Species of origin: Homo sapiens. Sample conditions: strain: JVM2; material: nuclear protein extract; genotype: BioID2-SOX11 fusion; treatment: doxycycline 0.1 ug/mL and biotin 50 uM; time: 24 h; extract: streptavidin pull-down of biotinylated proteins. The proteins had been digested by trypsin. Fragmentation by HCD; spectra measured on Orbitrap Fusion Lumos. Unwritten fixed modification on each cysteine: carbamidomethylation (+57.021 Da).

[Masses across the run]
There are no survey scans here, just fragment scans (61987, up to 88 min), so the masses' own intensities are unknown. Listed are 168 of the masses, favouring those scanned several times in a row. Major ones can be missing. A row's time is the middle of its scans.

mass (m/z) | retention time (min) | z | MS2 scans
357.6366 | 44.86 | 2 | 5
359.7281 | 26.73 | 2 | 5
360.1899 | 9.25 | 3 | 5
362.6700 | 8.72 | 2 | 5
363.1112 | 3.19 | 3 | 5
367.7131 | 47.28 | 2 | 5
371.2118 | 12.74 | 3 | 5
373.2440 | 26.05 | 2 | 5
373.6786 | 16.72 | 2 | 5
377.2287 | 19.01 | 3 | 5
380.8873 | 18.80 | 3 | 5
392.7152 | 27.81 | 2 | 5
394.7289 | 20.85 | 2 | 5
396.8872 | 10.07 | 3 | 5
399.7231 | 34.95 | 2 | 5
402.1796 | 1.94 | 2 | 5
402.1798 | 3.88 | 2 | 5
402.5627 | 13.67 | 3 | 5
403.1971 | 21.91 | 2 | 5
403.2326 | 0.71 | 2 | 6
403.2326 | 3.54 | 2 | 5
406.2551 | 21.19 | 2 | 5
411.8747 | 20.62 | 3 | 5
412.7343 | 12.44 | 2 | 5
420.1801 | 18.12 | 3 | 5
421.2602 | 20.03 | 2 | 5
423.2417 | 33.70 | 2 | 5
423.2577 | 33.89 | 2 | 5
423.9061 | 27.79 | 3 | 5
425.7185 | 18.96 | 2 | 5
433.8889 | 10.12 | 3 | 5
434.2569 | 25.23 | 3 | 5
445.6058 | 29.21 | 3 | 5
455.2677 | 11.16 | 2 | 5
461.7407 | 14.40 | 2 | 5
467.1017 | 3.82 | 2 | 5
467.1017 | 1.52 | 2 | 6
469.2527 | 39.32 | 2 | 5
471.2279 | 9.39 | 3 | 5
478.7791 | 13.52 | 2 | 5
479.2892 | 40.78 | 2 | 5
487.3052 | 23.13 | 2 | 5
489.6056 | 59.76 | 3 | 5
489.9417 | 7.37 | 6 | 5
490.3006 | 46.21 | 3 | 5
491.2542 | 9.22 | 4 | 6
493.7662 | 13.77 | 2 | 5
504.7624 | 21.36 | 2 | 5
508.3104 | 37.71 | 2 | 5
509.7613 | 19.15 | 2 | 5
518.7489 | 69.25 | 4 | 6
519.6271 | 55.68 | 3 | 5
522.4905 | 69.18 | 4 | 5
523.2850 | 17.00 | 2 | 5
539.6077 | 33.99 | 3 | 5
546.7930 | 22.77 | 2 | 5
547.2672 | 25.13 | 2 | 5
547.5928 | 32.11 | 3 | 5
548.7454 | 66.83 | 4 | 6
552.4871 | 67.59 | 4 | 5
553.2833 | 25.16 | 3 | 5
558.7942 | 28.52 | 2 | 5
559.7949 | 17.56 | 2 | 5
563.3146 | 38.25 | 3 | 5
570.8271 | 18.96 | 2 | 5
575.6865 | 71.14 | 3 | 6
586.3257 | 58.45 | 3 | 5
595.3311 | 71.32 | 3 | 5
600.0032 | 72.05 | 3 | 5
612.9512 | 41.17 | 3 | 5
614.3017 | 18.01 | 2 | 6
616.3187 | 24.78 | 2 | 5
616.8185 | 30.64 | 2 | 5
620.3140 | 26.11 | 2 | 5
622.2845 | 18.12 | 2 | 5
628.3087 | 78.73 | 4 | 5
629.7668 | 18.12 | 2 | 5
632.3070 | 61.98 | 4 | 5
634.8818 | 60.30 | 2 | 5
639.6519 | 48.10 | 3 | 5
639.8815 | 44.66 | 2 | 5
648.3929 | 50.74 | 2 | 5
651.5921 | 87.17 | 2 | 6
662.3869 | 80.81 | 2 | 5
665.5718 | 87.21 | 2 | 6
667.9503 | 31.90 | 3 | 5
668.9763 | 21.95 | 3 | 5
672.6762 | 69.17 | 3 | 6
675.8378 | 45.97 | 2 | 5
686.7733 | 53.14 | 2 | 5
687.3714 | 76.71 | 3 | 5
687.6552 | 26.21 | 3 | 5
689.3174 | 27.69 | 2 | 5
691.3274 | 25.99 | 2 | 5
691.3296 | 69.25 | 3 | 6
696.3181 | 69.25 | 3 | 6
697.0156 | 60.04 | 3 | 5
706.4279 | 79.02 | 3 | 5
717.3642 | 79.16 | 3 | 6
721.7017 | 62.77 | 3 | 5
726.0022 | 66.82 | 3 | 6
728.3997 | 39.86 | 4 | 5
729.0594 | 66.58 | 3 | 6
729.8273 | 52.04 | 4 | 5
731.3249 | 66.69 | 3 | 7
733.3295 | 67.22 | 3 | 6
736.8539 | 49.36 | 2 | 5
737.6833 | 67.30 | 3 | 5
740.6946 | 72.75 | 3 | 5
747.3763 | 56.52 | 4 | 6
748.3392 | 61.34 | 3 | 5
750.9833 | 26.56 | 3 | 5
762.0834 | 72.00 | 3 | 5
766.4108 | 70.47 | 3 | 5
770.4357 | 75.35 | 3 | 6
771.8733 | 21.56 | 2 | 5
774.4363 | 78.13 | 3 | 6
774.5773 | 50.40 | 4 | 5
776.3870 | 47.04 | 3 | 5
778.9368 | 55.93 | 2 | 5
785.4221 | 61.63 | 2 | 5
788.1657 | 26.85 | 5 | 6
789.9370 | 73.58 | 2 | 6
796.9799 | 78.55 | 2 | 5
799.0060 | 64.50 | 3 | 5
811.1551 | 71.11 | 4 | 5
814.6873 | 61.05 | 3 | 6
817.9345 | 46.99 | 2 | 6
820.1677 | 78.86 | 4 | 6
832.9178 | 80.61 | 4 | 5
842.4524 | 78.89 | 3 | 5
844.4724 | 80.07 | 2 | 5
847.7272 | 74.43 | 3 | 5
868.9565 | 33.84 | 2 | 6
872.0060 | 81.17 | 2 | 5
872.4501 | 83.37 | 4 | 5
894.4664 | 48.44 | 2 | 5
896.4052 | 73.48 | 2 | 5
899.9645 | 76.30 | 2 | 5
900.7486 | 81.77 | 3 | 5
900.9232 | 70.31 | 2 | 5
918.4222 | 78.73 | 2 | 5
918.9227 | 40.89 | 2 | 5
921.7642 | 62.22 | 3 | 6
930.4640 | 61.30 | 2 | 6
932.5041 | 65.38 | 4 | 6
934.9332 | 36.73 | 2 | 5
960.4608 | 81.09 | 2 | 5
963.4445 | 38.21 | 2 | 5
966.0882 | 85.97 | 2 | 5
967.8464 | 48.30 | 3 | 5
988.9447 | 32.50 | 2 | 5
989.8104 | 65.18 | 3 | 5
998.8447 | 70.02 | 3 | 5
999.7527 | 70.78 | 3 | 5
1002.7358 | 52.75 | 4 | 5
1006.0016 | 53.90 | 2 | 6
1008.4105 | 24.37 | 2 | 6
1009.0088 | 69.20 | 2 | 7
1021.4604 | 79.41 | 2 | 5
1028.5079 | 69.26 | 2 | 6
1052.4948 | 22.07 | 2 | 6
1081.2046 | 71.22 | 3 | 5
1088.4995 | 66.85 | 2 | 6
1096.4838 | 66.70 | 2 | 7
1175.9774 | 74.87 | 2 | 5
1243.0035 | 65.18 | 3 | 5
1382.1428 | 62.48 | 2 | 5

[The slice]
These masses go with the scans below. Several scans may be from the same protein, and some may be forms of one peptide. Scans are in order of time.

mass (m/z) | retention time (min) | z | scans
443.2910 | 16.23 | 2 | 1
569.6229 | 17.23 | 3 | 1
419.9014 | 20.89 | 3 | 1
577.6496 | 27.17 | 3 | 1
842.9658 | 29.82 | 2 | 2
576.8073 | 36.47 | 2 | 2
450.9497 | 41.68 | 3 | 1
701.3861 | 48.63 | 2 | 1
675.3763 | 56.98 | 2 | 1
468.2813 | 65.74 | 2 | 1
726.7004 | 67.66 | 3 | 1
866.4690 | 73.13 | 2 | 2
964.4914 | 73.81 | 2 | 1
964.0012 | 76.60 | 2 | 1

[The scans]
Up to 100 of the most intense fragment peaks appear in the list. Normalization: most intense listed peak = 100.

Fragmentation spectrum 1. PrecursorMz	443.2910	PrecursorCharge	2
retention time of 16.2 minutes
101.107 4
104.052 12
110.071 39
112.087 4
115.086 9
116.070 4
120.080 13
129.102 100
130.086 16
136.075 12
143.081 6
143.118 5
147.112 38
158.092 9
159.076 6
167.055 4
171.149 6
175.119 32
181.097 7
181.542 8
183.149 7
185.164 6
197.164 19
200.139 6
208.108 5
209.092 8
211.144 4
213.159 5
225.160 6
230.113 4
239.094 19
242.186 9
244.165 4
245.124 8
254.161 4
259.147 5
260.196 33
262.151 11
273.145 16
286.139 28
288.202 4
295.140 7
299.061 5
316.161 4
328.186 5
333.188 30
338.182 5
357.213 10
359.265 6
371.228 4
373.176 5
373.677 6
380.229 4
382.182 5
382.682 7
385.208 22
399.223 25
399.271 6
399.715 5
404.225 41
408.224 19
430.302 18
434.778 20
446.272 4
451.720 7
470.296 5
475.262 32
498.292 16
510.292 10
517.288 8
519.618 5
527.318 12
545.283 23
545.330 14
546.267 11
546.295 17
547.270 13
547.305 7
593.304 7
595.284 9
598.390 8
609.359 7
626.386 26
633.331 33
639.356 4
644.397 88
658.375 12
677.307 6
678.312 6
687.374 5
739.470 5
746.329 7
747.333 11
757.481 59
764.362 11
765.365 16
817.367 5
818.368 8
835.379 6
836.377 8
Leading candidate: KIVDAVIK, probability 99%
What each peak is:
101.107,a1
129.102,y1-H2O
130.086,y1-NH3
147.112,y1
225.160,b2-NH3
242.186,b2
260.196,y2
286.139,int VDA
328.186,int IVD
359.265,y3
385.208,int VDAV
399.223,int IVDA
430.302,y4
434.778,p-NH3^2
510.292,b5-NH3
527.318,b5
545.330,y5
598.390,a6
609.359,b6-NH3
626.386,b6
644.397,y6
739.470,b7
757.481,y7

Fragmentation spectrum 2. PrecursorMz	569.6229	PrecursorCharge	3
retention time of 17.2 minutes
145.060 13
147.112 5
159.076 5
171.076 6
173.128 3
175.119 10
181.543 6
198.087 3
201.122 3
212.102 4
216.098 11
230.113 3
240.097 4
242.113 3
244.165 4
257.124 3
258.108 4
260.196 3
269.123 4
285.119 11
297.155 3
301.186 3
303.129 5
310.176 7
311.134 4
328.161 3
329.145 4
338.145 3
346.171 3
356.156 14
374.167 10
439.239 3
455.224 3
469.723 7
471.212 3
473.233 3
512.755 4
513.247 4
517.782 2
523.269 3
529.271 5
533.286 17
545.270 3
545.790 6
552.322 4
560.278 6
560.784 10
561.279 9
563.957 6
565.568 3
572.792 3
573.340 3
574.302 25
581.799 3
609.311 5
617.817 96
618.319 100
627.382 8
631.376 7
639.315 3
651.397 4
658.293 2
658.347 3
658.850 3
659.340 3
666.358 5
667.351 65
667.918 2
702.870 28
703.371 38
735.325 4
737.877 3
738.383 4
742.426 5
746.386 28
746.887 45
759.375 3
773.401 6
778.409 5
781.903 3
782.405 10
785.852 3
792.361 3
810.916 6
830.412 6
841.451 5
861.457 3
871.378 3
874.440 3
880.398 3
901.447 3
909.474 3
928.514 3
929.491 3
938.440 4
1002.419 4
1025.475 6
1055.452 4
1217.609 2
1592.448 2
Leading candidate: SGASAVSGGSGVSQRPFR, probability 90%
What each peak is:
145.060,b2
159.076,int AS
175.119,y1
198.087,b3-H2O
212.102,int ASA-H2O
216.098,b3
230.113,int ASA
285.119,b4-H2O
303.129,b4
346.171,a5
356.156,b5-H2O
374.167,b5
455.224,b6-H2O
473.233,b6
545.790,y10^2
574.302,y11^2
617.817,y12^2
618.319,y12^2+i
658.347,y13-H2O^2
658.850,y13-H2O^2+i
667.351,y13^2
702.870,y14^2
703.371,y14^2+i
737.877,y15-NH3^2
738.383,y15-NH3^2+i
746.386,y15^2
746.887,y15^2+i
773.401,y6-NH3
781.903,y16^2
928.514,y8-H2O
929.491,y8-NH3
1217.609,y12-NH3

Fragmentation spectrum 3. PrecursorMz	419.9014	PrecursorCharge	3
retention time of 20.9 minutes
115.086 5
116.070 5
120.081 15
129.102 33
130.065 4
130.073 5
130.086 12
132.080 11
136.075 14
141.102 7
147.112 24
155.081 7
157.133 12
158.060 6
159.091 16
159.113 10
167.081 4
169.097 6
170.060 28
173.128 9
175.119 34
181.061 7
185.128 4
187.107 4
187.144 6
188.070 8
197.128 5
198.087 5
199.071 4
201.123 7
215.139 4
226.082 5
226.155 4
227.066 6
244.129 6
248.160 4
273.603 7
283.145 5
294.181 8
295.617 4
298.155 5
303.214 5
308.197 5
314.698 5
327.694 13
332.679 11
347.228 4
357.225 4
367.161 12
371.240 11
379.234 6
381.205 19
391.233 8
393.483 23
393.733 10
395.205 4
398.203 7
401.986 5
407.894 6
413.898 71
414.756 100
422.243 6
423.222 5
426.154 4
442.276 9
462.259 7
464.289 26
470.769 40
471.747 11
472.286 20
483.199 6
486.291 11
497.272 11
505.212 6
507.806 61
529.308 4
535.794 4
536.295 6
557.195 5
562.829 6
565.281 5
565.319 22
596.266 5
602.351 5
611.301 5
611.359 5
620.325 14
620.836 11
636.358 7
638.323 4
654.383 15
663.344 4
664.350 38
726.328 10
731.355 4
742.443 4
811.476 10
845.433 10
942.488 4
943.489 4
Leading candidate: QDSVSLRPSIR, probability 99%
What each peak is:
175.119,y1
226.082,b2-H2O
227.066,b2-NH3
314.698,y5^2
357.225,y3-H2O
371.240,y6^2
413.898,p-H2O^3
414.756,y7^2
464.289,y8^2
472.286,y4
507.806,y9^2
565.319,y10^2
611.359,y5-NH3
811.476,y7-NH3
Likely also present: KDPGVPNSAPFK/3 at m/z 419.56, with y1 147.112, b2 244.129, y2 294.181, y3 391.233, b4 398.203, b5 497.272, y6 663.344

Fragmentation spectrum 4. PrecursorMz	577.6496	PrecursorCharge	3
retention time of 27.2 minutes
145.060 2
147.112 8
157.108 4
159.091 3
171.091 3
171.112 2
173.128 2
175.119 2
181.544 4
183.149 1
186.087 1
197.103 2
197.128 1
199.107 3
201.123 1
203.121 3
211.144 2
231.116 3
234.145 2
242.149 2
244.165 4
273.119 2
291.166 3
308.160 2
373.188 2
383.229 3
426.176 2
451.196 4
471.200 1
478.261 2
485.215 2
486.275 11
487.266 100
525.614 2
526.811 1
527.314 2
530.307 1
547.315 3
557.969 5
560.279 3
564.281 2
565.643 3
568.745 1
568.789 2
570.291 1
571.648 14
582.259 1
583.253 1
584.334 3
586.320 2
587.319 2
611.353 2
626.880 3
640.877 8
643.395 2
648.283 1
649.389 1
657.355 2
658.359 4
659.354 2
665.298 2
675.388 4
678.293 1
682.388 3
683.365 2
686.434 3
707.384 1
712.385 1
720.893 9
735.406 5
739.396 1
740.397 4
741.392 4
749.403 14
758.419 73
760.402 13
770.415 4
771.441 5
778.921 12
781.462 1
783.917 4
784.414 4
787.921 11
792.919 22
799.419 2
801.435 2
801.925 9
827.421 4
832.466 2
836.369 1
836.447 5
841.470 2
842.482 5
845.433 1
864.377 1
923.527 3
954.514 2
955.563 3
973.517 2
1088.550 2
Leading candidate: RPIYIDGRPVLCGSK, probability 99%
What each peak is:
145.060,int GS
147.112,y1
175.119,b3-H2O^2
183.149,int PI-CO
197.128,int PV
211.144,int PI
234.145,y2
291.166,y3
373.188,int VLC
451.196,y4
478.261,y9-H2O^2
486.275,b8^2
487.266,y9^2
525.614,y14^3
530.307,b4
564.281,y5
571.648,p-H2O^3
584.334,b10^2
640.877,b11^2
643.395,b5
712.385,b12-NH3^2
720.893,b12^2
739.396,y13^2
741.392,b6-NH3
749.403,b13^2
758.419,b6
760.402,y7
778.921,y14-H2O^2
783.917,b14-H2O^2
784.414,b14-H2O^2+i
787.921,y14^2
792.919,b14^2
954.514,b8-NH3
973.517,y9
1088.550,y10

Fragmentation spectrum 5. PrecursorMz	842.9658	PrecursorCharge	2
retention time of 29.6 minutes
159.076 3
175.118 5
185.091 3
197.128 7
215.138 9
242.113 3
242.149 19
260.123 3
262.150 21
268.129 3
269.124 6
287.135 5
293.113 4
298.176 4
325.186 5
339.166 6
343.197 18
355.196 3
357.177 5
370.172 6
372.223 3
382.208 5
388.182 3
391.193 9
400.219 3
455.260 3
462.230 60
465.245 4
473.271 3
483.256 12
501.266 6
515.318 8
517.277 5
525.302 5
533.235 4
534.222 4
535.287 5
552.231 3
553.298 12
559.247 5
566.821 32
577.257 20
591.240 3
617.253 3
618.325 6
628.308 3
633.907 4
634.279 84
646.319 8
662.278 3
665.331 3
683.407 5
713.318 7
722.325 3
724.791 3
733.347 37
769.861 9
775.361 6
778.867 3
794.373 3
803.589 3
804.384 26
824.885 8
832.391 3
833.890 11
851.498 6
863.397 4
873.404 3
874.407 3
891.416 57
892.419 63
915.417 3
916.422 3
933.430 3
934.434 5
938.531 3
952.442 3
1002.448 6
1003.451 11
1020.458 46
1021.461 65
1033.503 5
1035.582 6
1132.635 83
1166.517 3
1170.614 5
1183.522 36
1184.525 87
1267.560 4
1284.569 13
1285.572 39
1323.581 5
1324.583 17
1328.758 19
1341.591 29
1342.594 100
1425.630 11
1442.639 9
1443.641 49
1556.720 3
Leading candidate: APSTPVPPSPAPAPGLTK, probability 85%
What each peak is:
339.166,b4-H2O
357.177,b4
515.318,y5
525.302,a6
535.287,b6-H2O
553.298,b6
566.821,y12^2
683.407,y7
851.498,y9
938.531,y10
1035.582,y11
1132.635,y12
1170.614,b13
1328.758,y14

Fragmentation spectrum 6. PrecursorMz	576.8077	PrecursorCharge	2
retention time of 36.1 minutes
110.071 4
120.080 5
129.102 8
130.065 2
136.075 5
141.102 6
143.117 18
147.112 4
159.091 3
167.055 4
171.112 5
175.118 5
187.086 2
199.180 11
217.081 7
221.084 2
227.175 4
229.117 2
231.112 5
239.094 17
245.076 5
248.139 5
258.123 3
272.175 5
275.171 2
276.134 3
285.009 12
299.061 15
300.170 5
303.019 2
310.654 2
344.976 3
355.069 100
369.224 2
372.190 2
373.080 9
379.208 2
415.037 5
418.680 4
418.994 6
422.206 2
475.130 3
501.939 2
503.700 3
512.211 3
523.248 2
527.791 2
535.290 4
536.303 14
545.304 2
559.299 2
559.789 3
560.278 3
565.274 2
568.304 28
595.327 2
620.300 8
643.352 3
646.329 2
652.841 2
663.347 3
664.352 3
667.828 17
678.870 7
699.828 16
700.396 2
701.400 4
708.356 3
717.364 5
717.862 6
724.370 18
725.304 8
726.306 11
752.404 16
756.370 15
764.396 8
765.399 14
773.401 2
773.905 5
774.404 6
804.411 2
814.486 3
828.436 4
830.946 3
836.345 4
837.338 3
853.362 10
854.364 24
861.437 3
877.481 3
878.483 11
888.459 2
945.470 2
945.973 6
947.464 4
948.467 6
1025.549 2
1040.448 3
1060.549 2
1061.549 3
Leading candidate: QFLTQLM[+15.9949]QK, probability 90%
What each peak is:
120.080,F immonium
129.102,y1-H2O
147.112,y1
248.139,a2
258.123,b2-H2O
275.171,y2
276.134,b2
372.190,b3-NH3
422.206,y3
535.290,y4
663.347,y5
700.396,y6-CH4SO
764.396,y6
877.481,y7
Likely also present: LWQCGEGFR/2 at m/z 576.77, with y1 175.118, b2 300.170, y3 379.208, y5 565.274, y6 725.304, y7 853.362

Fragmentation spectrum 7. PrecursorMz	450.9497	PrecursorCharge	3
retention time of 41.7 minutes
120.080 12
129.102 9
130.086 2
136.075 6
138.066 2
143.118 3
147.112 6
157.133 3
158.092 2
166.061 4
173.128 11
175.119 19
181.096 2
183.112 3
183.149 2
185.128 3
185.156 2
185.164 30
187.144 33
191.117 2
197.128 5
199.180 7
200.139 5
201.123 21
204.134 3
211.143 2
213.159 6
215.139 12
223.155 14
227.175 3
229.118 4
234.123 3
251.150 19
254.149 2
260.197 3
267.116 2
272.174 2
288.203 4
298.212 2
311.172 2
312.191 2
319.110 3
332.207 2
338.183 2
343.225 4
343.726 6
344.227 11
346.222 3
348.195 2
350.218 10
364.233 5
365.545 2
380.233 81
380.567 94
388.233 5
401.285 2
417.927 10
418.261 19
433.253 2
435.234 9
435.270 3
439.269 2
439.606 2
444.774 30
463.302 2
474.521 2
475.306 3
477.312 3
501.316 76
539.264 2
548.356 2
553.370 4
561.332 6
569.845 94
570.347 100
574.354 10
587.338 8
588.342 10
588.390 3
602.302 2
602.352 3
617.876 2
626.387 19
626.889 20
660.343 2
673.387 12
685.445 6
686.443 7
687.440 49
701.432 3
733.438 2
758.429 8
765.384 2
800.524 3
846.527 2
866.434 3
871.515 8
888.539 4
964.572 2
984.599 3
Leading candidate: VLHLLALRPYR, probability 99%
What each peak is:
136.075,Y immonium
158.092,y1-NH3
175.119,y1
185.164,a2
213.159,b2
298.212,int LLA
332.207,b3-H2O
338.183,y2
350.218,b3
364.233,int LHL
380.233,y9^3
380.567,y9^3+i
388.233,y6^2
417.927,y10^3
435.234,y3
435.270,int HLLA
444.774,y7^2
463.302,b4
501.316,y8^2
561.332,y9-NH3^2
569.845,y9^2
570.347,y9^2+i
617.876,y10-NH3^2
626.387,y10^2
626.889,y10^2+i
758.429,y6-NH3
871.515,y7-NH3
888.539,y7
984.599,y8-NH3

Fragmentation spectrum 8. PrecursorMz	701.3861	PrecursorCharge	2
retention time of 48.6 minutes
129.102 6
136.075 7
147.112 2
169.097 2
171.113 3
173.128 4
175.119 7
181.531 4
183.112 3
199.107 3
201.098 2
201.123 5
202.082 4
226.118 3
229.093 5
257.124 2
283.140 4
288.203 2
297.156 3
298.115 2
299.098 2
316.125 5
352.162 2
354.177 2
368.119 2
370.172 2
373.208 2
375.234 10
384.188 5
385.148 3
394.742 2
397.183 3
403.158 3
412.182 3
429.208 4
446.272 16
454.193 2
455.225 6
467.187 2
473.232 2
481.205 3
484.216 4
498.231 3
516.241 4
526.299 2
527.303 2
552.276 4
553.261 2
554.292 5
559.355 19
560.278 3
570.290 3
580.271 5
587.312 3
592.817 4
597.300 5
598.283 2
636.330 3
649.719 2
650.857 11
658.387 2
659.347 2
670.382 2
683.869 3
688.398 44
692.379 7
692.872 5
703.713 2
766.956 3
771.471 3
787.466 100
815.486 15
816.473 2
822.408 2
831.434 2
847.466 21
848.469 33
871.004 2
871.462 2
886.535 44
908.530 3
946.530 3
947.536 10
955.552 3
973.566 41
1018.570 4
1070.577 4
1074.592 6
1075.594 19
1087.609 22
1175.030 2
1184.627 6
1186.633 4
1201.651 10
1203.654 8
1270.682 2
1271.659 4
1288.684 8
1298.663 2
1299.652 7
Leading candidate: LSNNSVVEIASLR, probability 99%
What each peak is:
173.128,a2
175.119,y1
183.112,b2-H2O
201.098,int NN-CO
201.123,b2
202.082,int SN
229.093,int NN
288.203,y2
297.156,b3-H2O
298.115,int SNN-H2O
316.125,int SNN
375.234,y3
403.158,int SNNS
412.182,b4-NH3
429.208,b4
446.272,y4
498.231,b5-H2O
516.241,b5
559.355,y5
592.817,y11-NH3^2
597.300,b6-H2O
598.283,b6-NH3
636.330,y12-NH3^2
670.382,y6-H2O
688.398,y6
692.379,p-H2O^2
692.872,p-NH3^2
787.466,y7
886.535,y8
955.552,y9-H2O
973.566,y9
1070.577,y10-NH3
1087.609,y10
1184.627,y11-NH3
1201.651,y11
1270.682,y12-H2O
1271.659,y12-NH3
1288.684,y12
Likely also present: TPQGAVPAYLLDR/2 at m/z 700.88, with b2 199.107, b4 384.188, b5 455.225, b6 554.292, y7 847.466, y8 946.530, y10 1074.592

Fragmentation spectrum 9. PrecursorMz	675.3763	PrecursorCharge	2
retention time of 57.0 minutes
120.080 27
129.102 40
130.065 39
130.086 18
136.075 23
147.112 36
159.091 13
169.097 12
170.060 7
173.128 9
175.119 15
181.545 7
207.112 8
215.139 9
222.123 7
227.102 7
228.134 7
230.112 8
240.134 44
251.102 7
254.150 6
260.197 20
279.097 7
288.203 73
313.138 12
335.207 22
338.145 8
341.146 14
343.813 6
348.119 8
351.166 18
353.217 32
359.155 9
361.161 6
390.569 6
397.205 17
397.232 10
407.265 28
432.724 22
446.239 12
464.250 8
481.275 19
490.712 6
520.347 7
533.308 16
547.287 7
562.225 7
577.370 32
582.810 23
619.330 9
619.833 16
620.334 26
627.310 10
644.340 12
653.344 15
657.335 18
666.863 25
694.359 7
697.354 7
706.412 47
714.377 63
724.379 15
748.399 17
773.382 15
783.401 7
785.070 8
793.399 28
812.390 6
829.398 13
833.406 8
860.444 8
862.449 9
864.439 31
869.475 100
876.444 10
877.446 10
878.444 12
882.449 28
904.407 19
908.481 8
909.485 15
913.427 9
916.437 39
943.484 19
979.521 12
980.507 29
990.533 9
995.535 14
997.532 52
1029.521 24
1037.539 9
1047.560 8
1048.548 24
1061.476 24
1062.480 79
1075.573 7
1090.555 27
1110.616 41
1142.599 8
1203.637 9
Leading candidate: [-17.0265]-QKLQYEGIFIK, probability 99%
What each peak is:
120.080,F immonium
129.102,y1-H2O
130.086,y1-NH3
136.075,Y immonium
147.112,y1
222.123,b2-H2O
240.134,b2
260.197,y2
335.207,b3-H2O
353.217,b3
407.265,y3
464.250,b4-NH3
481.275,b4
520.347,y4
533.308,int KLQY
577.370,y5
627.310,b5-NH3
644.340,b5
666.863,p-NH3^2
706.412,y6
773.382,b6
812.390,b7-H2O
869.475,y7
943.484,b8
979.521,y8-H2O
980.507,y8-NH3
997.532,y8
1090.555,b9
1110.616,y9
1203.637,b10

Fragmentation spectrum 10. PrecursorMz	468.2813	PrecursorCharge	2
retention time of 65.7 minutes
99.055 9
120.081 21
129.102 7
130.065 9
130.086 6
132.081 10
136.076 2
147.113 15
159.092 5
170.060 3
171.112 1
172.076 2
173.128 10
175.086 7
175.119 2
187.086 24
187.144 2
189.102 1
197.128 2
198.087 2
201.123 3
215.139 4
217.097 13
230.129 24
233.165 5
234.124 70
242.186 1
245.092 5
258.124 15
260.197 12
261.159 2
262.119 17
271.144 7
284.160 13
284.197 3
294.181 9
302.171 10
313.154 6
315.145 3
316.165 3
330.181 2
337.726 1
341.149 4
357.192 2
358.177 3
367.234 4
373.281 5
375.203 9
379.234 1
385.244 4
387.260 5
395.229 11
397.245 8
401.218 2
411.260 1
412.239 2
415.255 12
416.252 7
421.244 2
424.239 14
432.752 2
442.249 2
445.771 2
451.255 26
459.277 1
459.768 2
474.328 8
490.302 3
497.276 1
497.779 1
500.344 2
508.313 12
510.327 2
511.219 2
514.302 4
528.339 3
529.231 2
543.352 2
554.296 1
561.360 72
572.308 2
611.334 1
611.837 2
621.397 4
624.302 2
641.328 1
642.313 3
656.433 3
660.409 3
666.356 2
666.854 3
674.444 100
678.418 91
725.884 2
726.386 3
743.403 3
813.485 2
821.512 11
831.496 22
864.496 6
Leading candidate: NFLSTLIK, probability 99%
What each peak is:
120.081,F immonium
129.102,y1-H2O
130.086,y1-NH3
147.113,y1
173.128,int LS-CO
187.144,int TL-CO
197.128,int TL-H2O
201.123,int LS
215.139,int TL
233.165,int FL-CO
234.124,a2
242.186,y2-H2O
245.092,b2-NH3
260.197,y2
261.159,int FL
262.119,b2
284.160,int LST-H2O
302.171,int LST
337.726,y6^2
357.192,b3-H2O
358.177,b3-NH3
373.281,y3
375.203,b3
411.260,y7^2
415.255,int LSTL
459.277,p-H2O^2
459.768,p-NH3^2
474.328,y4
543.352,y5-H2O
561.360,y5
656.433,y6-H2O
674.444,y6
821.512,y7

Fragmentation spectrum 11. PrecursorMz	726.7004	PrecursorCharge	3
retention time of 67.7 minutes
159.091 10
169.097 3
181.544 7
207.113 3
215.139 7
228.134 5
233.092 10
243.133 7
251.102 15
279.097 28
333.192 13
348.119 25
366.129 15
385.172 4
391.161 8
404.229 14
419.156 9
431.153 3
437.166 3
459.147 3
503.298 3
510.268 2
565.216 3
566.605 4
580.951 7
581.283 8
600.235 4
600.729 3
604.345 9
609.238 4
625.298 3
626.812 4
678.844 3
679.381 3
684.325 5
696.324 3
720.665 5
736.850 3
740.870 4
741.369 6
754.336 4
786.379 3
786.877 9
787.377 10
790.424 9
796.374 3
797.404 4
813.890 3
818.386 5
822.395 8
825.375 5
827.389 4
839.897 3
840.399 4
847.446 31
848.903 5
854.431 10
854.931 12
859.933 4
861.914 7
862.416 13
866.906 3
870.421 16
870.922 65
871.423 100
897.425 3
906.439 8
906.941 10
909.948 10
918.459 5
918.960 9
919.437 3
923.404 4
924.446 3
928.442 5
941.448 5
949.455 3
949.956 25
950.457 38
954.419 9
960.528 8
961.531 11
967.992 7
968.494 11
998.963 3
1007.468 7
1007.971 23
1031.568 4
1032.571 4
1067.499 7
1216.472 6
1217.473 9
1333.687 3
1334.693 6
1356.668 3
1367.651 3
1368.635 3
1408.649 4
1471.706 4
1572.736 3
Leading candidate: ELVQN[+0.9840]LLDGKIEAEDFTSR, probability 70%; or ELVQ[+0.9840]NLLDGKIEAEDFTSR, probability 20%; or ELVQNLLDGKIEAEDFTSR isolated at M+1, probability 5%
What each peak is, assuming the first:
215.139,a2
243.133,b2
510.268,y4
625.298,y5
626.812,y11^2
684.325,y12^2
740.870,y13^2
741.369,y13^2+i
754.336,y6
797.404,y14^2
825.375,y7
854.931,y15^2
909.948,y16-H2O^2
918.960,y16^2
949.956,b17-H2O^2
950.457,b17-NH3^2
954.419,y8
968.494,y17^2
1067.499,y9
1367.651,y12

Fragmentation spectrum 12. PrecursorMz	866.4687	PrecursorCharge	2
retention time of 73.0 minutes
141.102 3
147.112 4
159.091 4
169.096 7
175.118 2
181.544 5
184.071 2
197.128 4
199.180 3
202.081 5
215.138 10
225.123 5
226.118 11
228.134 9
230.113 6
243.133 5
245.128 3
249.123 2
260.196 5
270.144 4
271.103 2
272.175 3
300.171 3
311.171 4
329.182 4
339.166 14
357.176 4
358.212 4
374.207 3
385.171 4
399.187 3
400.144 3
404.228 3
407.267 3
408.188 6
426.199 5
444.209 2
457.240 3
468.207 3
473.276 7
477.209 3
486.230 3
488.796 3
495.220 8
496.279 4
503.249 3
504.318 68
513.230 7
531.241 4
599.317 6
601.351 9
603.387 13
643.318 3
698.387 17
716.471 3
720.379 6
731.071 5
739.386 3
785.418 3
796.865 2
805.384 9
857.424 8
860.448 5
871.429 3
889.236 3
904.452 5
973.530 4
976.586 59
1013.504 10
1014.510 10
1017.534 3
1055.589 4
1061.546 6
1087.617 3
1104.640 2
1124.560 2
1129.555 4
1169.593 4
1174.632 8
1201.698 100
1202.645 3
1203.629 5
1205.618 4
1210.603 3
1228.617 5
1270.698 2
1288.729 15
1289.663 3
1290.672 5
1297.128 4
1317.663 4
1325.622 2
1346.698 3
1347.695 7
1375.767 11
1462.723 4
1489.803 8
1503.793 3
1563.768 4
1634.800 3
Leading candidate: ELNSSPQPYLVPFLK, probability 99%
What each peak is:
147.112,y1
184.071,int NS-H2O
197.128,int VP
202.081,int NS
215.138,a2
225.123,b2-H2O
226.118,int PQ
228.134,int LN
243.133,b2
245.128,int PF
260.196,y2
329.182,a3
339.166,b3-H2O
357.176,b3
358.212,int PFL
374.207,int PYL
407.267,y3
426.199,b4-H2O
444.209,b4
473.276,int PYLV
488.796,y8^2
503.249,a5
504.318,y4
513.230,b5-H2O
531.241,b5
599.317,int PQPYL
601.351,y10^2
603.387,y5
698.387,int PQPYLV
716.471,y6
976.586,y8
1087.617,y9-NH3
1104.640,y9
1129.555,b10
1201.698,y10
1210.603,b11-H2O
1228.617,b11
1288.729,y11
1375.767,y12
1489.803,y13

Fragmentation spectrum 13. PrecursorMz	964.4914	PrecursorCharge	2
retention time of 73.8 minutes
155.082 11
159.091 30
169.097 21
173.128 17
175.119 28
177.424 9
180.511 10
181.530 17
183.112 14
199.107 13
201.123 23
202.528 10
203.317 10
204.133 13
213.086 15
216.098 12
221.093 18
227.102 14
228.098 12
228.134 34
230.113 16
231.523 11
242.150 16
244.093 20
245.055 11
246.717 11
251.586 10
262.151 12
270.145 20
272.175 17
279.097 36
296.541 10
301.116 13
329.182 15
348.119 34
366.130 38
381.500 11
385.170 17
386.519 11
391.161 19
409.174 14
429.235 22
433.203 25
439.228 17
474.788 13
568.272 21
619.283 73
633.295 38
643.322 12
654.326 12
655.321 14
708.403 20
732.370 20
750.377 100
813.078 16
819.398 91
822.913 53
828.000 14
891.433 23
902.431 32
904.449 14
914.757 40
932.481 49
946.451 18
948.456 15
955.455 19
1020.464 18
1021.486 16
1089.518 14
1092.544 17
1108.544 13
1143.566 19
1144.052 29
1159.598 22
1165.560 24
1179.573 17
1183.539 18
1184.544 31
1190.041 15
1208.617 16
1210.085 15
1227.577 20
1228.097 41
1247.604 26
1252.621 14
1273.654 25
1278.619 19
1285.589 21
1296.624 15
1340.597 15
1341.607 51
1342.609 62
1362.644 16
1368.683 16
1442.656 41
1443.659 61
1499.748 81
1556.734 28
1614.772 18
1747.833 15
Leading candidate: VTIDPENNLISIWNN[+0.9840]GK, probability 90%; or VTIDPENNLISIWN[+0.9840]NGK, probability 10%
Localization is not certain.
What each peak is, assuming the first:
159.091,W immonium
173.128,a2
183.112,b2-H2O
201.123,b2
204.133,y2
429.235,b4
433.203,y4
568.272,int PENNL
619.283,y5
732.370,y6
750.377,y13^2
819.398,y7
932.481,y8
1273.654,y11
1499.748,y13
1614.772,y14

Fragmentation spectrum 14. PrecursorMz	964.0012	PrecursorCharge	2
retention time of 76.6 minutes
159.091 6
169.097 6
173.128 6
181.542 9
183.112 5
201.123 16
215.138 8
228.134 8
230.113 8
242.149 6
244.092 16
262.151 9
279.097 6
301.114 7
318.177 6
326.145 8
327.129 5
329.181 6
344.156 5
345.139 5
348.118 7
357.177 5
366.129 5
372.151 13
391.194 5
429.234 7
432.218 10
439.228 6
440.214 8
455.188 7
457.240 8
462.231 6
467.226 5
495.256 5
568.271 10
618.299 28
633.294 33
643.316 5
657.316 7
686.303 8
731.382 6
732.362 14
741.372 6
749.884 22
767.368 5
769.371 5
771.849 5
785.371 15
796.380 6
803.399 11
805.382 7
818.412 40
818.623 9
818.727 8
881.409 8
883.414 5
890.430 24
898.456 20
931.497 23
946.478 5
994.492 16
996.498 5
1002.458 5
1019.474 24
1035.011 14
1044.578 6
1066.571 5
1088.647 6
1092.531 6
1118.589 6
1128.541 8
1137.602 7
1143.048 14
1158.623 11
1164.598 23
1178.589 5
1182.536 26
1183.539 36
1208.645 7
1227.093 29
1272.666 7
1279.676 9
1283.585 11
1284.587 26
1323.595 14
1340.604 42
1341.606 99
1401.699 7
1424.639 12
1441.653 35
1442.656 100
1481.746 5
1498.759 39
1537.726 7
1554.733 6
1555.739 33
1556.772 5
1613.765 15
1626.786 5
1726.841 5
Against scan 13, this peptide measures about 0.98 Da lighter. Recurring here: that scan's b2 and b4. Shifted by that mass: scan 13's y4 to 432.218, y5 to 618.299, y6 to 731.382, y7 to 818.412, y8 to 931.497.
Leading candidate: VTIDPENNLISIWNNGK, probability 99%
What each peak is:
159.091,W immonium
173.128,a2
183.112,b2-H2O
201.123,b2
318.177,y3
429.234,b4
432.218,y4
455.188,int PENN
568.271,int PENNL
618.299,y5
731.382,y6
741.372,y13-NH3^2
749.884,y13^2
769.371,b7
818.412,y7
883.414,b8
931.497,y8
996.498,b9
1044.578,y9
1158.623,y10
1272.666,y11
1401.699,y12
1481.746,y13-NH3
1498.759,y13
Likely also present: HWTNFVITENANDAIGILNNSASFNK/3 at m/z 964.14, with y4 495.256, b5 686.303, y7 767.368, b6 785.371, y8 881.409, b7 898.456, y9 994.492, b9 1128.541, y11 1164.598

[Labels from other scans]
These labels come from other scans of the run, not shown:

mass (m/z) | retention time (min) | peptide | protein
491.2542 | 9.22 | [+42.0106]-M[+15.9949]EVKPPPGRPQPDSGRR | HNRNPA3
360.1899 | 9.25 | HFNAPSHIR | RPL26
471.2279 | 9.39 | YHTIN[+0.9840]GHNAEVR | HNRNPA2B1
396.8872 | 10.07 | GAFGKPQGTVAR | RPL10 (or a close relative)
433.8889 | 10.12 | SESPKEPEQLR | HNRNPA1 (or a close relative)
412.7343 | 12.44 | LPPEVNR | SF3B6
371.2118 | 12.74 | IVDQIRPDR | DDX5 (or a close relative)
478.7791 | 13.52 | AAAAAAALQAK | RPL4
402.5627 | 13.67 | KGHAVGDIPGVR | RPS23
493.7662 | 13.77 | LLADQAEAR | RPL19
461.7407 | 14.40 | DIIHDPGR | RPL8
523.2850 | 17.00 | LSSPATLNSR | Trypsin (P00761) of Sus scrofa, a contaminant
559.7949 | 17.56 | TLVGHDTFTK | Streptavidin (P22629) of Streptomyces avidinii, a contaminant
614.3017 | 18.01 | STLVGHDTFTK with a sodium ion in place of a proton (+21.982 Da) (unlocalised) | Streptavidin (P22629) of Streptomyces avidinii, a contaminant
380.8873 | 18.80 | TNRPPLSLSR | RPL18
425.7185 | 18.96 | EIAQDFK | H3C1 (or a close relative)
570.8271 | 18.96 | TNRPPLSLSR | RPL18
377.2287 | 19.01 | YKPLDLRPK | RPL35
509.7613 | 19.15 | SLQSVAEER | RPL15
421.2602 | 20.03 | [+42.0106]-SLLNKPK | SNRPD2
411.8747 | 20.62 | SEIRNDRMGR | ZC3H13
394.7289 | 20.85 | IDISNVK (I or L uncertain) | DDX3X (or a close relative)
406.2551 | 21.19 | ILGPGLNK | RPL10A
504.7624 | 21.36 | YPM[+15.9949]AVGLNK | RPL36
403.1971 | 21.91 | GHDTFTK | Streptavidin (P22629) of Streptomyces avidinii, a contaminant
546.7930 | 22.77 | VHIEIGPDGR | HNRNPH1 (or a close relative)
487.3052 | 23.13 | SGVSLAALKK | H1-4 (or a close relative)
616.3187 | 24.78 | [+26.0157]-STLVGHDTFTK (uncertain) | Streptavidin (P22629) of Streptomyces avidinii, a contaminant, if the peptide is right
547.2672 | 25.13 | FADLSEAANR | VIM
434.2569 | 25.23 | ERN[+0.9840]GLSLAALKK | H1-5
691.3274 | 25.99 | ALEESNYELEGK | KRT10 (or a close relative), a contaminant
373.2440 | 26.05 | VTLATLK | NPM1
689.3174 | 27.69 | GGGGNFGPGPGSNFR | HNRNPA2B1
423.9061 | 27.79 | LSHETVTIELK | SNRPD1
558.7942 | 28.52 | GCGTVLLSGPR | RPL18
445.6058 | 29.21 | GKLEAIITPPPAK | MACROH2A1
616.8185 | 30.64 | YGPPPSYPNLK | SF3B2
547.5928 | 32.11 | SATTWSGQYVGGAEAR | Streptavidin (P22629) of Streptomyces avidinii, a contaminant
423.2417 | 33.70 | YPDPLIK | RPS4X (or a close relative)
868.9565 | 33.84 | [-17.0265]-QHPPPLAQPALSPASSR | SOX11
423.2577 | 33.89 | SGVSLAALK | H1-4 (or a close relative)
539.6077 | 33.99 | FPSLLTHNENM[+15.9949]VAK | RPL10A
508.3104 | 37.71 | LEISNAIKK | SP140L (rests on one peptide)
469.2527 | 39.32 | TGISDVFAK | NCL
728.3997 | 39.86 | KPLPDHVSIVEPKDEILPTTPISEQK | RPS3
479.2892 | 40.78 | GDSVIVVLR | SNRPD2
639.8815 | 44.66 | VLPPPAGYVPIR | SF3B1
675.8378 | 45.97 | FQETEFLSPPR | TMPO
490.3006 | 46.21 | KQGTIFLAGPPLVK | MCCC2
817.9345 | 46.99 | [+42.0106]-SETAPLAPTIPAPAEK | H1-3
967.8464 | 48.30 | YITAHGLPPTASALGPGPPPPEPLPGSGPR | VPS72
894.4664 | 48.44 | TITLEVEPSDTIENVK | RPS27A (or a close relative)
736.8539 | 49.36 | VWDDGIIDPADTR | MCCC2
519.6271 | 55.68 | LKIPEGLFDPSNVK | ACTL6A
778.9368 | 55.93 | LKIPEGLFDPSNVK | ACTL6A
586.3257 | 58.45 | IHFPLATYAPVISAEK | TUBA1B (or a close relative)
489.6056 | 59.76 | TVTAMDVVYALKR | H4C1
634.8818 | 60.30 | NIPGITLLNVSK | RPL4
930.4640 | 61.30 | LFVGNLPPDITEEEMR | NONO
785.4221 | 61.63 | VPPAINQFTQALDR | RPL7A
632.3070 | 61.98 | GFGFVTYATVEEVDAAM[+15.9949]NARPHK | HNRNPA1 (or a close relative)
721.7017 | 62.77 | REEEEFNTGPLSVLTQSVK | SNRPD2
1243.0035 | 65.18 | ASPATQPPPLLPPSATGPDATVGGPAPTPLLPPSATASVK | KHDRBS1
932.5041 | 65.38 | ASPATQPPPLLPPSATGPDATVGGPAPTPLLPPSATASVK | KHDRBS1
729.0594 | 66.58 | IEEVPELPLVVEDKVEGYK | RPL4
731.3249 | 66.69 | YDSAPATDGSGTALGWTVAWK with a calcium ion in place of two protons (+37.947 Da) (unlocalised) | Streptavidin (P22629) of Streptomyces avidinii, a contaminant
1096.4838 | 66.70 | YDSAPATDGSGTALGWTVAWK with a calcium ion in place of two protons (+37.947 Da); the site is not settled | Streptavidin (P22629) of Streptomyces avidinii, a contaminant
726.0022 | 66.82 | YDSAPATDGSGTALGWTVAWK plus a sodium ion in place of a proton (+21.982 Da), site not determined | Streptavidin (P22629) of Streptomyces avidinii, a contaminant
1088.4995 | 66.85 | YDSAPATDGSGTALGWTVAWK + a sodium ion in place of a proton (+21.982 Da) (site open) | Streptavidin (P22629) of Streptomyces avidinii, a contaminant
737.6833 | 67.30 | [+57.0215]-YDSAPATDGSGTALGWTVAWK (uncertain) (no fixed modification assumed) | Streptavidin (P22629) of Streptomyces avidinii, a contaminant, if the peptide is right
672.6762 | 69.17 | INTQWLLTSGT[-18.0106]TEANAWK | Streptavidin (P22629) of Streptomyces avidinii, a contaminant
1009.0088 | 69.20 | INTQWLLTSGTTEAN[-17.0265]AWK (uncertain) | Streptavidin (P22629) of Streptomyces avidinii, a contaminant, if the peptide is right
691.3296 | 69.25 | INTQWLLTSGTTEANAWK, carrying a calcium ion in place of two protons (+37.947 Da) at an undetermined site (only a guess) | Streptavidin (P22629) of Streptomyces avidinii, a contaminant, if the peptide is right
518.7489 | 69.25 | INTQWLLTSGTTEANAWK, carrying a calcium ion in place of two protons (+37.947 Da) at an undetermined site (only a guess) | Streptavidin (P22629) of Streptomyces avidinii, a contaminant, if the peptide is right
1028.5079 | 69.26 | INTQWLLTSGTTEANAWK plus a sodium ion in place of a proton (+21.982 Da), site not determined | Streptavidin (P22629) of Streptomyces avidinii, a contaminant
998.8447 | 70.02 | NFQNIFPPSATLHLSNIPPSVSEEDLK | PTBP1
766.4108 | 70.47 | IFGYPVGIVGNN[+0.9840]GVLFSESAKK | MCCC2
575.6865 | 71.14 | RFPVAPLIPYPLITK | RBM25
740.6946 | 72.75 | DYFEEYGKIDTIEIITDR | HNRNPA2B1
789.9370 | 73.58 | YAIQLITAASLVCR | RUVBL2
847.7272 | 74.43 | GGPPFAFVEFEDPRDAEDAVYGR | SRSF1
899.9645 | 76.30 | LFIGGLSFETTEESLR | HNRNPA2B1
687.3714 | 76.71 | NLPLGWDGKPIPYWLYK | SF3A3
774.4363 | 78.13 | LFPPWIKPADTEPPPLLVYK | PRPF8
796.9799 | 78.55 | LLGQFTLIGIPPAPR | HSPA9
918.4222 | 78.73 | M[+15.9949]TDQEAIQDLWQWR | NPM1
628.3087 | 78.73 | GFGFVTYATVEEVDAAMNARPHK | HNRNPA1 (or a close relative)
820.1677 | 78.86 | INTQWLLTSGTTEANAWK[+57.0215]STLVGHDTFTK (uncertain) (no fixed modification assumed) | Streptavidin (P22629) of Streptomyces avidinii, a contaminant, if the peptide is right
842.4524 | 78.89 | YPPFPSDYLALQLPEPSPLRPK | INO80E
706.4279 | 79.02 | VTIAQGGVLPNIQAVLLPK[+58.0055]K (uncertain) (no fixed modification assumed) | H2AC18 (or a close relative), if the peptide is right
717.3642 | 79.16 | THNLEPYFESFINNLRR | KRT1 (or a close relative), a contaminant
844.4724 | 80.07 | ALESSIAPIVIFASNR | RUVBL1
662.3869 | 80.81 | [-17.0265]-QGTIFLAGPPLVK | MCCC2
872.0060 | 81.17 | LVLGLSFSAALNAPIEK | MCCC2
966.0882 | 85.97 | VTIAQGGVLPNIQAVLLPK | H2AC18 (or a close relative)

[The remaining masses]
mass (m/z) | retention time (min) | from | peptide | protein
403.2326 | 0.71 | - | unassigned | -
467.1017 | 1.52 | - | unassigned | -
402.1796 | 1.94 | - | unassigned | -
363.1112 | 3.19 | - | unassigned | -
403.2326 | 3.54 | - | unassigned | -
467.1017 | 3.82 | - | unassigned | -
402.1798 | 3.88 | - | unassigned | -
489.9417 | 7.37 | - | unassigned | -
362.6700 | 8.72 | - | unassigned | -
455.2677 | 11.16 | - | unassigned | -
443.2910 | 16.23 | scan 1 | KIVDAVIK | SMARCA4
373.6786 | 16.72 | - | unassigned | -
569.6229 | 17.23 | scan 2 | SGASAVSGGSGVSQRPFR | ELL
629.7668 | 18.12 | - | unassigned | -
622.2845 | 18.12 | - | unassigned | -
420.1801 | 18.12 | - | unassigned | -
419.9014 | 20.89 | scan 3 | QDSVSLRPSIR | ELL
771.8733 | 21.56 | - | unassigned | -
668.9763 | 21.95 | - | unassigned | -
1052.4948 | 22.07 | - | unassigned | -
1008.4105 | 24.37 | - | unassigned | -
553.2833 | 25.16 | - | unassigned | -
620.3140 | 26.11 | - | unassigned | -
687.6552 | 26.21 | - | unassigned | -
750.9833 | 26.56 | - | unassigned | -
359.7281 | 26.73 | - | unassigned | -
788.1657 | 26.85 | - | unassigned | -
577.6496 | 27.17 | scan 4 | RPIYIDGRPVLCGSK | MCRS1
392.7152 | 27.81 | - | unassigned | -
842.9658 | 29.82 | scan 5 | APSTPVPPSPAPAPGLTK | MCRS1
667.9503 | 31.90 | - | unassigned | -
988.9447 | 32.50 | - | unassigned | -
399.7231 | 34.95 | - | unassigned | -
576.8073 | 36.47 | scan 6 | QFLTQLM[+15.9949]QK | SF3A1
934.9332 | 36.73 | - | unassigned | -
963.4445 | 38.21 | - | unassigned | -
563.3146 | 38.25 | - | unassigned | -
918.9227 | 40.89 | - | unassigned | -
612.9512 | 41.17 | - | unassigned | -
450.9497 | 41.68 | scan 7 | VLHLLALRPYR | ELL
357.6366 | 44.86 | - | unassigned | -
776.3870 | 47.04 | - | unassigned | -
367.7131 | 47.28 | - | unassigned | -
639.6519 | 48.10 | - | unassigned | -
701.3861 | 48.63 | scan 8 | LSNNSVVEIASLR | MCRS1
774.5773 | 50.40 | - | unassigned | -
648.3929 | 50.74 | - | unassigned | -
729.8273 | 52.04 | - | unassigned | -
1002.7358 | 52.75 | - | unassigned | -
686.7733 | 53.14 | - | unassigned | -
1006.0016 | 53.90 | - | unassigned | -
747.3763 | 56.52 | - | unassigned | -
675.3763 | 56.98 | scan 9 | [-17.0265]-QKLQYEGIFIK | SF3A1
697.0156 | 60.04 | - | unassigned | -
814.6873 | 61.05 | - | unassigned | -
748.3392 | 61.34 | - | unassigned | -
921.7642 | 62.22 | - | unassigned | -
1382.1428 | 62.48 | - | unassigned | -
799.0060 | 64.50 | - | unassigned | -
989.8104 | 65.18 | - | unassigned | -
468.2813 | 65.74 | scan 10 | NFLSTLIK | TAF4
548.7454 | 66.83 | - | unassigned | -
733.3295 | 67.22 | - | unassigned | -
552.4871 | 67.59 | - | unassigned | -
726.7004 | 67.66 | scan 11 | ELVQN[+0.9840]LLDGKIEAEDFTSR (modification uncertain) | TAF4
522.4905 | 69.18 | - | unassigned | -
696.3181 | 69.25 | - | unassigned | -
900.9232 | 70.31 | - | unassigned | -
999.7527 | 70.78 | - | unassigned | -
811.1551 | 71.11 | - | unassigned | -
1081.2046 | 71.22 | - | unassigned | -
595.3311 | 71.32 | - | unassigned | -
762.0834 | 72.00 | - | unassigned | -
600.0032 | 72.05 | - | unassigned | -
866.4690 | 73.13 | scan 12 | ELNSSPQPYLVPFLK | TAF4
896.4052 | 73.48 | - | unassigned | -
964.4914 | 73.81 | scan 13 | VTIDPENNLISIWNN[+0.9840]GK (site uncertain) | TOP2A
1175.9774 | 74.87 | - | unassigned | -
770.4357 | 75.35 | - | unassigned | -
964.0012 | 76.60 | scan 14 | VTIDPENNLISIWNNGK | TOP2A
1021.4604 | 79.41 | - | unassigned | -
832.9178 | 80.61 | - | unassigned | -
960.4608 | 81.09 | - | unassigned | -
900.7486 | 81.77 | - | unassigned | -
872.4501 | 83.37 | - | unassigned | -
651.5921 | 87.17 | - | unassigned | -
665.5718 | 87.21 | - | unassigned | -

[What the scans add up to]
- Scans 2, 3 and 7: 3 peptides of RNA polymerase II elongation factor ELL (ELL, P55199). These scans cover residues 45-55, 191-208 and 211-221 of its 621 residues.
- Scans 4, 5 and 8: 3 peptides of Microspherule protein 1 (MCRS1, Q96EZ8). These scans cover residues 100-117, 410-424 and 427-439 of its 462 residues.
- Scans 6 and 9: 2 peptides of Splicing factor 3A subunit 1 (SF3A1, Q15459). These scans cover residues 180-188 and 755-765 of its 793 residues.
- Scans 10, 11 and 12: 3 peptides of Transcription initiation factor TFIID subunit 4 (TAF4, O00268). These scans cover residues 598-605, 622-640 and 644-658 of its 1085 residues.